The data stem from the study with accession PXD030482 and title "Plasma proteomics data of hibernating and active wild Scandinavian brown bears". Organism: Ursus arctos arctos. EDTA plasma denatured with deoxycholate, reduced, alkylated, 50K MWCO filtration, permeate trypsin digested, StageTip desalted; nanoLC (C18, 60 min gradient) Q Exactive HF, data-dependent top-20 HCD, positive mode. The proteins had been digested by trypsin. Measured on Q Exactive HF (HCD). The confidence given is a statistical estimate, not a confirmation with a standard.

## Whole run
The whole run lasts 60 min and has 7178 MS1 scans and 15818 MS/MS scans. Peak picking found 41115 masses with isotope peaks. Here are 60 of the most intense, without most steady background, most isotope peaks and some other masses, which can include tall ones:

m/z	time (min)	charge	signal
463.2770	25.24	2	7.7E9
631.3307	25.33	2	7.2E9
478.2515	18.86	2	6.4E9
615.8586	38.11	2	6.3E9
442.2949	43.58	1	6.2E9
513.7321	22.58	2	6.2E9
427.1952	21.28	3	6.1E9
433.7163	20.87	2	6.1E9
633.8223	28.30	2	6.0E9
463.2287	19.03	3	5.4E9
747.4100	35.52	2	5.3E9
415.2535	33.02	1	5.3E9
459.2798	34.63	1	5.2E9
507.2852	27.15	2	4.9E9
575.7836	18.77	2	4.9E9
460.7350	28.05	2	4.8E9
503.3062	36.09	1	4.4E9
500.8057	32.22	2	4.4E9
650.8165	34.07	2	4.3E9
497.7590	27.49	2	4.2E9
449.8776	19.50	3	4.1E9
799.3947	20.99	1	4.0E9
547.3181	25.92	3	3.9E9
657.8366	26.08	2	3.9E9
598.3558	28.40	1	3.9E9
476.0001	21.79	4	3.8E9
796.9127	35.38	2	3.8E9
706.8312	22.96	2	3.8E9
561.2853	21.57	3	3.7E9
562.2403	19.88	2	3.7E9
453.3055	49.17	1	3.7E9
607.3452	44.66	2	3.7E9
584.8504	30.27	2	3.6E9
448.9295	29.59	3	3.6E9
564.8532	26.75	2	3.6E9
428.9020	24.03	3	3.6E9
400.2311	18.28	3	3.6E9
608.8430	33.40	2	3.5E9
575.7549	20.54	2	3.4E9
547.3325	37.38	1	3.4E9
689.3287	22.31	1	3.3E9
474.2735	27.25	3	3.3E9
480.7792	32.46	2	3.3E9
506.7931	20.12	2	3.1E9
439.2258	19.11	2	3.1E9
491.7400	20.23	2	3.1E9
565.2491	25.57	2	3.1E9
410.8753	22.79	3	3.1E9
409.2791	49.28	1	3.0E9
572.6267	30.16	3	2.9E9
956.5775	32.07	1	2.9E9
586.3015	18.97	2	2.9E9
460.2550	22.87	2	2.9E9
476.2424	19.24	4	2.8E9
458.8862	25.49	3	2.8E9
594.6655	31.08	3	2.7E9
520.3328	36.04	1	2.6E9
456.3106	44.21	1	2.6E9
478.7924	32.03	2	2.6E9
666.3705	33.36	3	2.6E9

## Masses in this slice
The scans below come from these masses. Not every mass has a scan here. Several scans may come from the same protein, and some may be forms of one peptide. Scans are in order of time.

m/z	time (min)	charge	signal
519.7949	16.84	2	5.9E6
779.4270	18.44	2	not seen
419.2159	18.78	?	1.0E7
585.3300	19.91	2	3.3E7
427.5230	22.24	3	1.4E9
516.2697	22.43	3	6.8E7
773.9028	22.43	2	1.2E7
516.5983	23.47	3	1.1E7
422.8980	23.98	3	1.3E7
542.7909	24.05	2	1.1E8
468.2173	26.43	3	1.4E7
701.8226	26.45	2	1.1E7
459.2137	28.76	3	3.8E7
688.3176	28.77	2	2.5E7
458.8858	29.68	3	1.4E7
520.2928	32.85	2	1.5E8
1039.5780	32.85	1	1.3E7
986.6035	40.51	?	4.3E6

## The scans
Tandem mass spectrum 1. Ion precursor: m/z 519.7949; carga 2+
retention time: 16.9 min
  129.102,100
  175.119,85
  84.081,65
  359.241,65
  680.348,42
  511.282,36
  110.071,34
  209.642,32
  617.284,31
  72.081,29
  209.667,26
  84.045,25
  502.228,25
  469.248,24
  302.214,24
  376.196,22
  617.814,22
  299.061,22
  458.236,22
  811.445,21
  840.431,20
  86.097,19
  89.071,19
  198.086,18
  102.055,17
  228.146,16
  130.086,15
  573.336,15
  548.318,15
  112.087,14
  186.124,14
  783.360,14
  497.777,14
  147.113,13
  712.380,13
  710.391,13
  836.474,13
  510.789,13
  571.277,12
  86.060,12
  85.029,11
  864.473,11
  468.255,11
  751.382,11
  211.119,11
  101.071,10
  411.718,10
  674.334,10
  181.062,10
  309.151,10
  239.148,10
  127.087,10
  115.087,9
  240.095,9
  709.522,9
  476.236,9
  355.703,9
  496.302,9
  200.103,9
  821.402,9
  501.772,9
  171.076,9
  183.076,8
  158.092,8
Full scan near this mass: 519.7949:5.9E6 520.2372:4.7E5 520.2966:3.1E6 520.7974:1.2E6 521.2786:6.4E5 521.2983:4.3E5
Best candidate: ARTHVDALR - confident
Source protein: Apolipoprotein A-I (APOA1, A0A452S0P0, Ursus americanus)
Marked peaks: 72.081 -> imm. V, 86.097 -> imm. L/I, 110.071 -> imm. H, 112.087 -> imm. R-NH3, 158.092 -> y1-NH3, 175.119 -> y1, 211.119 -> b2-NH3, 228.146 -> b2, 355.703 -> y6²⁺, 359.241 -> y3, 376.196 -> b7²⁺, 510.789 -> precursor-H2O²⁺, 511.282 -> precursor-NH3²⁺, 573.336 -> y5, 680.348 -> b6, 710.391 -> y6, 751.382 -> b7, 811.445 -> y7, 836.474 -> a8, 864.473 -> b8

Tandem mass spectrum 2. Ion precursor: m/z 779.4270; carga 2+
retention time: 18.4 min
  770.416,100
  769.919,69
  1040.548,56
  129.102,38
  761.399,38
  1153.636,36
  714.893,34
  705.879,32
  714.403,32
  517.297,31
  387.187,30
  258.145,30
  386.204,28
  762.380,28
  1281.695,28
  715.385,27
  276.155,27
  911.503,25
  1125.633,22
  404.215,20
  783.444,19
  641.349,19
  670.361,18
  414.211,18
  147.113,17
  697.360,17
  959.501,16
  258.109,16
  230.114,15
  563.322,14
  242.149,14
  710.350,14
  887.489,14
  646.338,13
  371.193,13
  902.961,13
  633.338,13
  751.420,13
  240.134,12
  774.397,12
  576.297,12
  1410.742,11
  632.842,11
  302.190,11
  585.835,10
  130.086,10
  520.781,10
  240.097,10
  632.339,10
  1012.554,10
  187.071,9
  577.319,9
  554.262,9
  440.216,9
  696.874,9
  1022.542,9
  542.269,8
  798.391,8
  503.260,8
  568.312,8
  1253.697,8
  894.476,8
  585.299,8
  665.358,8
Best candidate: EGARQKLQELQEK with an M+1 precursor - confident
Source protein: Apolipoprotein A-I (APOA1, A0A452S0P0, Ursus americanus)
Marked peaks: 129.102 -> y1-H2O, 130.086 -> y1-NH3, 147.113 -> y1, 187.071 -> b2, 230.114 -> a3, 240.097 -> b3-H2O, 242.149 -> int. LQ, 258.109 -> b3, 258.145 -> y2-H2O, 276.155 -> y2, 371.193 -> int. LQE, 386.204 -> y3-H2O, 387.187 -> y3-NH3, 404.215 -> y3, 414.211 -> b4, 517.297 -> y4, 520.781 -> b9²⁺, 542.269 -> b5, 563.322 -> y9-H2O²⁺, 568.312 -> b10-H2O²⁺, 577.319 -> b10²⁺, 632.339 -> b11-H2O²⁺, 632.842 -> b11-NH3²⁺, 633.338 -> b11-NH3²⁺ iso1, 641.349 -> b11²⁺, 646.338 -> y5, 670.361 -> b6, 696.874 -> b12-H2O²⁺, 697.360 -> b12-NH3²⁺, 705.879 -> b12²⁺, 714.403 -> y12²⁺, 769.919 -> precursor-H2O²⁺, 770.416 -> precursor-NH3²⁺, 774.397 -> y6, 783.444 -> b7, 887.489 -> y7, 894.476 -> b8-NH3, 911.503 -> b8, 1012.554 -> a9, 1022.542 -> b9-H2O, 1040.548 -> b9, 1125.633 -> y9-H2O, 1153.636 -> b10, 1253.697 -> a11, 1281.695 -> b11, 1410.742 -> b12

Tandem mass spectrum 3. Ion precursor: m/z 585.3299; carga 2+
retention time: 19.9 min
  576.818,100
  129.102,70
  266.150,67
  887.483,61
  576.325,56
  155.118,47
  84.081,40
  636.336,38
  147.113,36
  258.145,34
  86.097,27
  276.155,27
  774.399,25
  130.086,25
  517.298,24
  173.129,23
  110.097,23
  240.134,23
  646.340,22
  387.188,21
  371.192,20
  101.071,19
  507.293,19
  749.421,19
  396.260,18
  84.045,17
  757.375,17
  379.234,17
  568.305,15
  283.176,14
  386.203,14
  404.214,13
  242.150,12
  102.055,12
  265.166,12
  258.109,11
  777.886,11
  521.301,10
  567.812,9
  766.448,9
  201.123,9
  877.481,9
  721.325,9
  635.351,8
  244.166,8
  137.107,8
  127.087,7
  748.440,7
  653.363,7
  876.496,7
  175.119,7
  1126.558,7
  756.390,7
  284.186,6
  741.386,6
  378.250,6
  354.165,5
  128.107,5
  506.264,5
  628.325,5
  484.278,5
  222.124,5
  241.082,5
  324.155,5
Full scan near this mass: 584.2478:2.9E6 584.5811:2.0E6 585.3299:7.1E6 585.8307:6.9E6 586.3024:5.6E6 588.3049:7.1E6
Best candidate: [+26.0157]-QKLQELQEK - leaning
Source protein: Apolipoprotein A-I (APOA1, A0A452S0P0, Ursus americanus), if the peptide is right
Marked peaks: 84.045 -> imm. E-H2O, 84.081 -> imm. K-NH3, 86.097 -> imm. L/I, 101.071 -> imm. Q, 102.055 -> imm. E, 127.087 -> a1, 129.102 -> y1-H2O, 130.086 -> y1-NH3, 147.113 -> y1, 242.150 -> int. LQ, 258.109 -> int. QE, 258.145 -> y2-H2O, 265.166 -> b2-H2O, 266.150 -> b2-NH3, 276.155 -> y2, 283.176 -> b2, 371.192 -> int. LQE, 378.250 -> b3-H2O, 379.234 -> b3-NH3, 386.203 -> y3-H2O, 387.188 -> y3-NH3, 396.260 -> b3, 404.214 -> y3, 484.278 -> int. LQEL, 507.293 -> b4-NH3, 517.298 -> y4, 576.325 -> precursor-H2O²⁺, 576.818 -> precursor-NH3²⁺, 628.325 -> y5-H2O, 635.351 -> b5-H2O, 636.336 -> b5-NH3, 646.340 -> y5, 653.363 -> b5, 748.440 -> b6-H2O, 749.421 -> b6-NH3, 756.390 -> y6-H2O, 757.375 -> y6-NH3, 766.448 -> b6, 774.399 -> y6, 876.496 -> b7-H2O, 877.481 -> b7-NH3, 887.483 -> y7

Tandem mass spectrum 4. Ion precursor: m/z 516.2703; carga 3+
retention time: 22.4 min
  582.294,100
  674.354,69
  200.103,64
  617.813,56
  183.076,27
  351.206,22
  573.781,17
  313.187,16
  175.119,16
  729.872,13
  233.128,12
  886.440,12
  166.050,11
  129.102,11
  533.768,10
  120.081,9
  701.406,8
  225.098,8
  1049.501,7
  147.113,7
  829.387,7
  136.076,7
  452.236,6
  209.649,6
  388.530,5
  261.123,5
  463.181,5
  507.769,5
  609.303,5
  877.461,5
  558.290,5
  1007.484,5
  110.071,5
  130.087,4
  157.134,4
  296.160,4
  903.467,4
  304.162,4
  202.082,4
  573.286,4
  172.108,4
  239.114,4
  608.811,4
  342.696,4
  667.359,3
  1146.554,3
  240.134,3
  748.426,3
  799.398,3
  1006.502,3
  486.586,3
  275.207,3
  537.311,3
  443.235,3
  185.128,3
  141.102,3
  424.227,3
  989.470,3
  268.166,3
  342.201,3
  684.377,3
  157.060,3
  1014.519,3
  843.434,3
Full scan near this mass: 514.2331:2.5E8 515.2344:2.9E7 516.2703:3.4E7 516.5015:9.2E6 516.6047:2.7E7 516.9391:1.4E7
Best candidate: AQLAPYSDQLRER - confident
Source protein: Apolipoprotein A-I (APOA1, A0A452S0P0, Ursus americanus)
Marked peaks: 136.076 -> imm. Y, 157.134 -> int. LA-CO, 172.108 -> a2, 175.119 -> y1, 183.076 -> b2-NH3, 185.128 -> int. LA, 200.103 -> b2, 233.128 -> int. PY-CO, 261.123 -> int. PY, 296.160 -> b3-NH3, 304.162 -> y2, 313.187 -> b3, 342.201 -> y5-H2O²⁺, 342.696 -> y5-NH3²⁺, 351.206 -> y5²⁺, 443.235 -> y3-NH3, 452.236 -> y7²⁺, 463.181 -> int. PYSD, 533.768 -> y8²⁺, 573.286 -> y9-H2O²⁺, 573.781 -> y9-NH3²⁺, 582.294 -> y9²⁺, 608.811 -> y10-H2O²⁺, 609.303 -> y10-NH3²⁺, 617.813 -> y10²⁺, 674.354 -> y11²⁺, 684.377 -> y5-NH3, 701.406 -> y5, 729.872 -> y12-NH3²⁺, 886.440 -> y7-NH3, 903.467 -> y7, 1049.501 -> y8-NH3, 1146.554 -> y9-NH3

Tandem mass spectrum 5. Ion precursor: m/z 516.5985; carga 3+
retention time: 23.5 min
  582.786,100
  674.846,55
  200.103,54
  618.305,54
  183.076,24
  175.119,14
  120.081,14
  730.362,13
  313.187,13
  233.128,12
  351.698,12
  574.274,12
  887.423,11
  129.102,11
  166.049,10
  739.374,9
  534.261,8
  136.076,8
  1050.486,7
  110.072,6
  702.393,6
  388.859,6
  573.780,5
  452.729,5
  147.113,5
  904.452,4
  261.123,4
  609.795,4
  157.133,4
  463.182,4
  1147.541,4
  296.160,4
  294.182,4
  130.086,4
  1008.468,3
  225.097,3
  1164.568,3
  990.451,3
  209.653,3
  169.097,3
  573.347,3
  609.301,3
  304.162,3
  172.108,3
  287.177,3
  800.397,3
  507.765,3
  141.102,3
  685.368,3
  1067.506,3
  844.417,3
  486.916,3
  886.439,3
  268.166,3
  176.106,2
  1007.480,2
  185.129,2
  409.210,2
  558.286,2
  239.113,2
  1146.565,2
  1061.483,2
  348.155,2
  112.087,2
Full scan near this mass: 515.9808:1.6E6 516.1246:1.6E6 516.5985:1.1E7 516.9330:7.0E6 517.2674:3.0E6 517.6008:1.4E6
Against scan 4, the neutral mass is about 0.98 Da heavier. Recurring here: scan 4's b2, b3, y1 and y2. Shifted by that mass, divided by the ion's charge: scan 4's y5 to 702.393, y5²⁺ to 351.698, y7 to 904.452, y7²⁺ to 452.729, y8²⁺ to 534.261.
Best candidate: AQLAPYSDQ[+0.9840]LRER - confident
Source protein: Apolipoprotein A-I (APOA1, A0A452S0P0, Ursus americanus)
Marked peaks: 112.087 -> imm. R-NH3, 136.076 -> imm. Y, 141.102 -> int. AP-CO, 157.133 -> int. LA-CO, 169.097 -> int. AP, 172.108 -> a2, 175.119 -> y1, 183.076 -> b2-NH3, 185.129 -> int. LA, 200.103 -> b2, 233.128 -> int. PY-CO, 261.123 -> int. PY, 287.177 -> y4²⁺, 296.160 -> b3-NH3, 304.162 -> y2, 313.187 -> b3, 348.155 -> int. PYS, 351.698 -> y5²⁺, 409.210 -> y6²⁺, 452.729 -> y7²⁺, 463.182 -> int. PYSD, 534.261 -> y8²⁺, 573.347 -> y4, 573.780 -> y9-H2O²⁺, 574.274 -> y9-NH3²⁺, 582.786 -> y9²⁺, 609.301 -> y10-H2O²⁺, 609.795 -> y10-NH3²⁺, 618.305 -> y10²⁺, 674.846 -> y11²⁺, 685.368 -> y5-NH3, 702.393 -> y5, 730.362 -> y12-NH3²⁺, 800.397 -> y6-NH3, 886.439 -> y7-H2O, 887.423 -> y7-NH3, 904.452 -> y7, 1050.486 -> y8-NH3, 1067.506 -> y8, 1147.541 -> y9-NH3, 1164.568 -> y9

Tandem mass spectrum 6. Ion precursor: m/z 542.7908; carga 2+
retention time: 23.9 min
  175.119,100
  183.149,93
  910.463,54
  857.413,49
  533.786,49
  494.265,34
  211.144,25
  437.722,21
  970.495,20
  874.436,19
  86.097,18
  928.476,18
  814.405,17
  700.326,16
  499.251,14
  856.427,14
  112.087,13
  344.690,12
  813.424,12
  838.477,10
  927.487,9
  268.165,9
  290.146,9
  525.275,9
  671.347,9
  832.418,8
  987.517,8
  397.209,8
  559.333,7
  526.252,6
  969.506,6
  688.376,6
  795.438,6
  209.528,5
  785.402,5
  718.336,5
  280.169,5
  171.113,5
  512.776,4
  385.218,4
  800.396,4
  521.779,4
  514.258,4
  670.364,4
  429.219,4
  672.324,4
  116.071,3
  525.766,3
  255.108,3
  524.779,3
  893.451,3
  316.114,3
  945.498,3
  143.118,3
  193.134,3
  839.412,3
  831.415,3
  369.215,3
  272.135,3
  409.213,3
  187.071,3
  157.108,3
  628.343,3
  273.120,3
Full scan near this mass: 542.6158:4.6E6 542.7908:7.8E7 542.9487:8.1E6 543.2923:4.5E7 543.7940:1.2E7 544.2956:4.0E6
Best candidate: PLGEELRDR - confident
Source protein: Apolipoprotein A-I (APOA1, A0A452S0P0, Ursus americanus)
Marked peaks: 86.097 -> imm. L/I, 112.087 -> imm. R-NH3, 143.118 -> int. LG-CO, 157.108 -> y1-H2O, 171.113 -> int. LG, 175.119 -> y1, 183.149 -> a2, 187.071 -> int. GE, 193.134 -> b2-H2O, 211.144 -> b2, 268.165 -> b3, 272.135 -> y2-H2O, 273.120 -> y2-NH3, 280.169 -> y4²⁺, 290.146 -> y2, 316.114 -> int. GEE, 344.690 -> y5²⁺, 369.215 -> a4, 385.218 -> int. LRD, 397.209 -> b4, 409.213 -> y6²⁺, 429.219 -> y3-NH3, 437.722 -> y7²⁺, 494.265 -> y8²⁺, 526.252 -> b5, 533.786 -> precursor-H2O²⁺, 559.333 -> y4, 670.364 -> y5-H2O, 671.347 -> y5-NH3, 688.376 -> y5, 795.438 -> b7, 800.396 -> y6-NH3, 856.427 -> y7-H2O, 857.413 -> y7-NH3, 874.436 -> y7, 910.463 -> b8, 969.506 -> y8-H2O, 970.495 -> y8-NH3, 987.517 -> y8

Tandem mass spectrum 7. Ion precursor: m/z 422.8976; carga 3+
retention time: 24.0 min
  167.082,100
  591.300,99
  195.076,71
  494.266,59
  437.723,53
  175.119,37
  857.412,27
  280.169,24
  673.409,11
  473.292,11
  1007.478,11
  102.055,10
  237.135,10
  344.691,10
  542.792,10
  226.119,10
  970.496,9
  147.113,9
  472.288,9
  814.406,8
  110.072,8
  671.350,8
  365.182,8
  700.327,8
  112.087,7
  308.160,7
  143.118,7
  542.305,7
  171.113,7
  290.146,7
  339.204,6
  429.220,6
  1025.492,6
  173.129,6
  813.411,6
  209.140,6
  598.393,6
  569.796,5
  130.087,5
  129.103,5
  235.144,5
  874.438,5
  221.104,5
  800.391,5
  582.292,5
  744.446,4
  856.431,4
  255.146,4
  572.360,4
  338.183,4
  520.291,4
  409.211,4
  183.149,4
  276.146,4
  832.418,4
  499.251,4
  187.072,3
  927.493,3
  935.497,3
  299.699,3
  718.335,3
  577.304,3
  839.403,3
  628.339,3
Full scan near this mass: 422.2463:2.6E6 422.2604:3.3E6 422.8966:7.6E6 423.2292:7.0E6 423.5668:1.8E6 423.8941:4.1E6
Against scan 6, the neutral mass is about 182.10 Da heavier. The peaks in common include scan 6's y1, y2, y5²⁺, y6²⁺, y7, y7²⁺ and y8²⁺.
Best candidate: LS[-18.0106]PLGEELRDR - fairly confident
Source protein: Apolipoprotein A-I (APOA1, A0A452S0P0, Ursus americanus)
Marked peaks: 102.055 -> imm. E, 112.087 -> imm. R-NH3, 175.119 -> y1, 280.169 -> b3, 290.146 -> y2, 344.691 -> y5²⁺, 409.211 -> y6²⁺, 429.220 -> y3-NH3, 437.723 -> y7²⁺, 494.266 -> y8²⁺, 542.305 -> y4-NH3, 542.792 -> y9²⁺, 577.304 -> y10²⁺, 671.350 -> y5-NH3, 800.391 -> y6-NH3, 856.431 -> y7-H2O, 857.412 -> y7-NH3, 874.438 -> y7, 970.496 -> y8-NH3

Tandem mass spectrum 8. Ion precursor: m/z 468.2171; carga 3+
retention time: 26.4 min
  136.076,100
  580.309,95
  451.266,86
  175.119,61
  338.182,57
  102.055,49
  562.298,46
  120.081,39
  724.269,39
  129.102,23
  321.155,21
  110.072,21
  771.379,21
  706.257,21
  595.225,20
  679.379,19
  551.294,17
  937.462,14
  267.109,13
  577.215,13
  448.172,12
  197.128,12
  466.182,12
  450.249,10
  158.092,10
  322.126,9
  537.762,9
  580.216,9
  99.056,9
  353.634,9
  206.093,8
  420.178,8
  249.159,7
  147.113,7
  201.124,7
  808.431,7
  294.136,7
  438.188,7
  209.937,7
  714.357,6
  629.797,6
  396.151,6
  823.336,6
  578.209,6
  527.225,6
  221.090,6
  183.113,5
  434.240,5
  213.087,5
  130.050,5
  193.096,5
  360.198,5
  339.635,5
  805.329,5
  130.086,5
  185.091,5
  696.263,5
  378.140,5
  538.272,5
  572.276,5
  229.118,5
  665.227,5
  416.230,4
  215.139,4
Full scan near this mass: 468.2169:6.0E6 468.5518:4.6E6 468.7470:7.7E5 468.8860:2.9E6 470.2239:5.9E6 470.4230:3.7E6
Best candidate: [+27.9949]-NWHEEVELYR - fairly confident
Source protein: Apolipoprotein A-I (APOA1, A0A452S0P0, Ursus americanus)
Marked peaks: 102.055 -> imm. E, 110.072 -> imm. H, 136.076 -> imm. Y, 158.092 -> y1-NH3, 175.119 -> y1, 201.124 -> int. EV-CO, 229.118 -> int. EV, 267.109 -> int. HE, 321.155 -> y2-NH3, 338.182 -> y2, 353.634 -> b5-H2O²⁺, 378.140 -> int. HEE-H2O, 396.151 -> int. HEE, 434.240 -> y3-NH3, 438.188 -> a3, 448.172 -> b3-H2O, 451.266 -> y3, 466.182 -> b3, 537.762 -> y8²⁺, 562.298 -> y4-H2O, 577.215 -> b4-H2O, 580.309 -> y4, 595.225 -> b4, 679.379 -> y5, 706.257 -> b5-H2O, 724.269 -> b5, 805.329 -> b6-H2O, 823.336 -> b6, 937.462 -> y7

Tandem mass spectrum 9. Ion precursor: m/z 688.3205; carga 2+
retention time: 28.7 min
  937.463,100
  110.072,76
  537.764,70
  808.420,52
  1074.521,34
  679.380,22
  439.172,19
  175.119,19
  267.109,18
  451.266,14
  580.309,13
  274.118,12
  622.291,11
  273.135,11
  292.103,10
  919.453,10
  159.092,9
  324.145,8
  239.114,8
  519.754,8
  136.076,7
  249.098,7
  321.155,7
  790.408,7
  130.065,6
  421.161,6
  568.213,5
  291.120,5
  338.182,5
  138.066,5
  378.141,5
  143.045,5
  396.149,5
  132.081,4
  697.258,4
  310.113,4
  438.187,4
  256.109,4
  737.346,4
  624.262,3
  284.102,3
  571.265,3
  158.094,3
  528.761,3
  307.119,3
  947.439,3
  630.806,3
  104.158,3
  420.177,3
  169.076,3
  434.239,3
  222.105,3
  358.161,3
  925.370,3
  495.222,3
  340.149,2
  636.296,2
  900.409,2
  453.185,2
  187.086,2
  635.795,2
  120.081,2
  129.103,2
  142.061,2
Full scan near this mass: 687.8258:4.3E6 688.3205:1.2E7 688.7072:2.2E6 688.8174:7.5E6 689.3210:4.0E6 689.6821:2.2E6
Against scan 8, the neutral mass is about 27.00 Da lighter. Shared peaks include that scan's y1, y2, y3, y4, y5, y7 and y8²⁺. Moved by the same mass: scan 8's b3 to 439.172, b4 to 568.213, b5 to 697.258.
Best candidate: N[+0.9840]WHEEVELYR - confident
Source protein: Apolipoprotein A-I (APOA1, A0A452S0P0, Ursus americanus)
Marked peaks: 110.072 -> imm. H, 136.076 -> imm. Y, 158.094 -> y1-NH3, 159.092 -> imm. W, 175.119 -> y1, 239.114 -> int. HE-CO, 249.098 -> int. HE-H2O, 267.109 -> int. HE, 274.118 -> a2, 284.102 -> b2-H2O, 321.155 -> y2-NH3, 324.145 -> int. WH, 338.182 -> y2, 340.149 -> int. EEV-H2O, 358.161 -> int. EEV, 378.141 -> int. HEE-H2O, 396.149 -> int. HEE, 421.161 -> b3-H2O, 434.239 -> y3-NH3, 439.172 -> b3, 451.266 -> y3, 453.185 -> int. WHE, 495.222 -> int. HEEV, 528.761 -> y8-H2O²⁺, 537.764 -> y8²⁺, 568.213 -> b4, 580.309 -> y4, 622.291 -> y9-NH3²⁺, 630.806 -> y9²⁺, 679.380 -> y5, 697.258 -> b5, 790.408 -> y6-H2O, 808.420 -> y6, 919.453 -> y7-H2O, 925.370 -> b7, 937.463 -> y7, 1074.521 -> y8

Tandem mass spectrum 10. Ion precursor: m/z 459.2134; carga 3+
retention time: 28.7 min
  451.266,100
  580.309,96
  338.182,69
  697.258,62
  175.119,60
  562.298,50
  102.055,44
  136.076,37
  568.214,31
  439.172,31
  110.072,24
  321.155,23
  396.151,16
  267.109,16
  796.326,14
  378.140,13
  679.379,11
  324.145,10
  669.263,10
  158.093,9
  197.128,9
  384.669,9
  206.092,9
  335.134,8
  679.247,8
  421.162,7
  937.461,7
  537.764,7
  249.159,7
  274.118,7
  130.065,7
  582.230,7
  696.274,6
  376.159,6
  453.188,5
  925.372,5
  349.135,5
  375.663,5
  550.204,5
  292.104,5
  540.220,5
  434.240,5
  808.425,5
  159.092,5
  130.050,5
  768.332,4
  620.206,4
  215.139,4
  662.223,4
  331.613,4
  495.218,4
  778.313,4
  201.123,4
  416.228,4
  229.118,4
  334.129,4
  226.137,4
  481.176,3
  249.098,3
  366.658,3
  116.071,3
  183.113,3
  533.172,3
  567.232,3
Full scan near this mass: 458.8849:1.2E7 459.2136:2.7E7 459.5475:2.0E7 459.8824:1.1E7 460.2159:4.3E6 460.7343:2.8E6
Same neutral mass as scan 9, in a different charge state and at about the same time. Recurring here: scan 9's y1, y2, y3, y4, y5, y6, y7 and y8²⁺.
Best candidate: N[+0.9840]WHEEVELYR - confident
Source protein: Apolipoprotein A-I (APOA1, A0A452S0P0, Ursus americanus)
Marked peaks: 102.055 -> imm. E, 110.072 -> imm. H, 136.076 -> imm. Y, 158.093 -> y1-NH3, 159.092 -> imm. W, 175.119 -> y1, 201.123 -> int. EV-CO, 226.137 -> y3²⁺, 229.118 -> int. EV, 249.098 -> int. HE-H2O, 267.109 -> int. HE, 274.118 -> a2, 321.155 -> y2-NH3, 324.145 -> int. WH, 338.182 -> y2, 349.135 -> b5²⁺, 378.140 -> int. HEE-H2O, 396.151 -> int. HEE, 421.162 -> b3-H2O, 434.240 -> y3-NH3, 439.172 -> b3, 451.266 -> y3, 453.188 -> int. WHE, 495.218 -> int. HEEV, 537.764 -> y8²⁺, 540.220 -> a4, 550.204 -> b4-H2O, 562.298 -> y4-H2O, 568.214 -> b4, 580.309 -> y4, 582.230 -> int. WHEE, 669.263 -> a5, 679.247 -> b5-H2O, 679.379 -> y5, 697.258 -> b5, 768.332 -> a6, 778.313 -> b6-H2O, 796.326 -> b6, 808.425 -> y6, 925.372 -> b7, 937.461 -> y7

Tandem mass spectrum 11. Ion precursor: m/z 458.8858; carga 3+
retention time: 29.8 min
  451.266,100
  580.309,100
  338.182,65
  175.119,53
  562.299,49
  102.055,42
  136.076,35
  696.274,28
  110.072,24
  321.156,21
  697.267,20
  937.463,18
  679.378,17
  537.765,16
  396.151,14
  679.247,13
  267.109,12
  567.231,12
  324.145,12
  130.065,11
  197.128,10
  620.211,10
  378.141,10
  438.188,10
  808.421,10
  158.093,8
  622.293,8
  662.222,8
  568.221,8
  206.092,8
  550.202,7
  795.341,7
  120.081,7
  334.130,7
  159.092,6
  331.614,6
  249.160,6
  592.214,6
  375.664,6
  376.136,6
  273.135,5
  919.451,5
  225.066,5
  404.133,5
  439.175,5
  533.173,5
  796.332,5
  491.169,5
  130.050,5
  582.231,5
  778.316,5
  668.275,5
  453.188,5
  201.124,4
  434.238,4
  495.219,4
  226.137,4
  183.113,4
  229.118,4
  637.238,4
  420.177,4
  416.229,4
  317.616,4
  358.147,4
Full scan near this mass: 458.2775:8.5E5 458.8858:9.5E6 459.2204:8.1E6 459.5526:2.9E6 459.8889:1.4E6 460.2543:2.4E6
Compared with scan 10, the neutral mass is about 0.98 Da lighter. Shared peaks include that scan's y2, y3, y3²⁺, y4, y5, y6, y7 and y8²⁺. Shifted by that mass: that scan's b3 to 438.188, b4 to 567.231, b5 to 696.274, b6 to 795.341.
Best candidate: NWHEEVELYR - confident
Source protein: Apolipoprotein A-I (APOA1, A0A452S0P0, Ursus americanus)
Marked peaks: 102.055 -> imm. E, 110.072 -> imm. H, 136.076 -> imm. Y, 158.093 -> y1-NH3, 159.092 -> imm. W, 175.119 -> y1, 201.124 -> int. EV-CO, 226.137 -> y3²⁺, 229.118 -> int. EV, 267.109 -> int. HE, 273.135 -> a2, 321.156 -> y2-NH3, 324.145 -> int. WH, 338.182 -> y2, 378.141 -> int. HEE-H2O, 396.151 -> int. HEE, 420.177 -> b3-H2O, 434.238 -> y3-NH3, 438.188 -> b3, 451.266 -> y3, 453.188 -> int. WHE, 495.219 -> int. HEEV, 537.765 -> y8²⁺, 550.202 -> b4-NH3, 562.299 -> y4-H2O, 567.231 -> b4, 580.309 -> y4, 582.231 -> int. WHEE, 622.293 -> y9-NH3²⁺, 668.275 -> a5, 679.247 -> b5-NH3, 679.378 -> y5, 696.274 -> b5, 778.316 -> b6-NH3, 795.341 -> b6, 808.421 -> y6, 919.451 -> y7-H2O, 937.463 -> y7

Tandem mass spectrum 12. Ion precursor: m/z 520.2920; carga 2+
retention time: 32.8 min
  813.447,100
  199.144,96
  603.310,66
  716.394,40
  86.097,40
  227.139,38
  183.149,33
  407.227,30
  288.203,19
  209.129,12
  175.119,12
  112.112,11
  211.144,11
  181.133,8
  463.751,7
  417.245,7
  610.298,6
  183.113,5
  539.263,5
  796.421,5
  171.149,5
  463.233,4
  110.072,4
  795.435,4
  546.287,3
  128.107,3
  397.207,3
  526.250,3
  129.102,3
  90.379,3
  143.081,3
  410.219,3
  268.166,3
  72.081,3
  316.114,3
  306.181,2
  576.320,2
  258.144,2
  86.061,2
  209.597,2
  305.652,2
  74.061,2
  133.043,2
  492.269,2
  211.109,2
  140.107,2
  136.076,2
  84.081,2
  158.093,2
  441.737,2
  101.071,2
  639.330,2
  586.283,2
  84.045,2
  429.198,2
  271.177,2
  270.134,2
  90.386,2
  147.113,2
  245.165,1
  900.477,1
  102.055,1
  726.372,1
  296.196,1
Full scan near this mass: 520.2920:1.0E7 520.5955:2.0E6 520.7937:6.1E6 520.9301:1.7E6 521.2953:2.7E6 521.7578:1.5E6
Best candidate: [+26.0157]-LSPLGEELR - fairly confident
Source protein: Apolipoprotein A-I (APOA1, A0A452S0P0, Ursus americanus)
Marked peaks: 84.045 -> imm. E-H2O, 86.097 -> imm. L/I, 102.055 -> imm. E, 112.112 -> a1, 140.107 -> b1, 158.093 -> y1-NH3, 175.119 -> y1, 183.149 -> int. PL-CO, 199.144 -> a2, 209.129 -> b2-H2O, 211.144 -> int. PL, 227.139 -> b2, 268.166 -> int. PLG, 271.177 -> y2-NH3, 288.203 -> y2, 296.196 -> a3, 306.181 -> b3-H2O, 316.114 -> int. GEE, 397.207 -> int. PLGE, 407.227 -> y7²⁺, 417.245 -> y3, 429.198 -> int. LGEE, 441.737 -> y8-H2O²⁺, 526.250 -> int. PLGEE, 546.287 -> y4, 586.283 -> y5-NH3, 603.310 -> y5, 716.394 -> y6, 795.435 -> y7-H2O, 796.421 -> y7-NH3, 813.447 -> y7, 900.477 -> y8

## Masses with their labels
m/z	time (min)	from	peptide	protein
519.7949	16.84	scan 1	ARTHVDALR	APOA1
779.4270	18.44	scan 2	EGARQKLQELQEK with an M+1 precursor	APOA1
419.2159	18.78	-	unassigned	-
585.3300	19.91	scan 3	[+26.0157]-QKLQELQEK (uncertain)	APOA1, if the peptide is right
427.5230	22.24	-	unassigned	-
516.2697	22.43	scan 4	AQLAPYSDQLRER	APOA1
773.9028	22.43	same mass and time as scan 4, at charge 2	AQLAPYSDQLRER	APOA1
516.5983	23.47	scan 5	AQLAPYSDQ[+0.9840]LRER	APOA1
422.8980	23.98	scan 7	LS[-18.0106]PLGEELRDR	APOA1
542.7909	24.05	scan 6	PLGEELRDR	APOA1
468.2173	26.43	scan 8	[+27.9949]-NWHEEVELYR	APOA1
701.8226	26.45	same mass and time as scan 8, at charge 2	[+27.9949]-NWHEEVELYR	APOA1
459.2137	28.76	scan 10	N[+0.9840]WHEEVELYR	APOA1
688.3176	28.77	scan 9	N[+0.9840]WHEEVELYR	APOA1
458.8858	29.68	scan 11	NWHEEVELYR	APOA1
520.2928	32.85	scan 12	[+26.0157]-LSPLGEELR	APOA1
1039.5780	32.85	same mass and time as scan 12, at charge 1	[+26.0157]-LSPLGEELR	APOA1
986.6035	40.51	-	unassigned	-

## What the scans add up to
- Scans 1, 2, 4, 5, 6, 7, 8, 9, 10, 11 and 12: 7 peptides of Apolipoprotein A-I (APOA1, A0A452S0P0, Ursus americanus). These scans cover residues 130-139 and 151-196 of its 266 residues. Scan 3 may belong here too.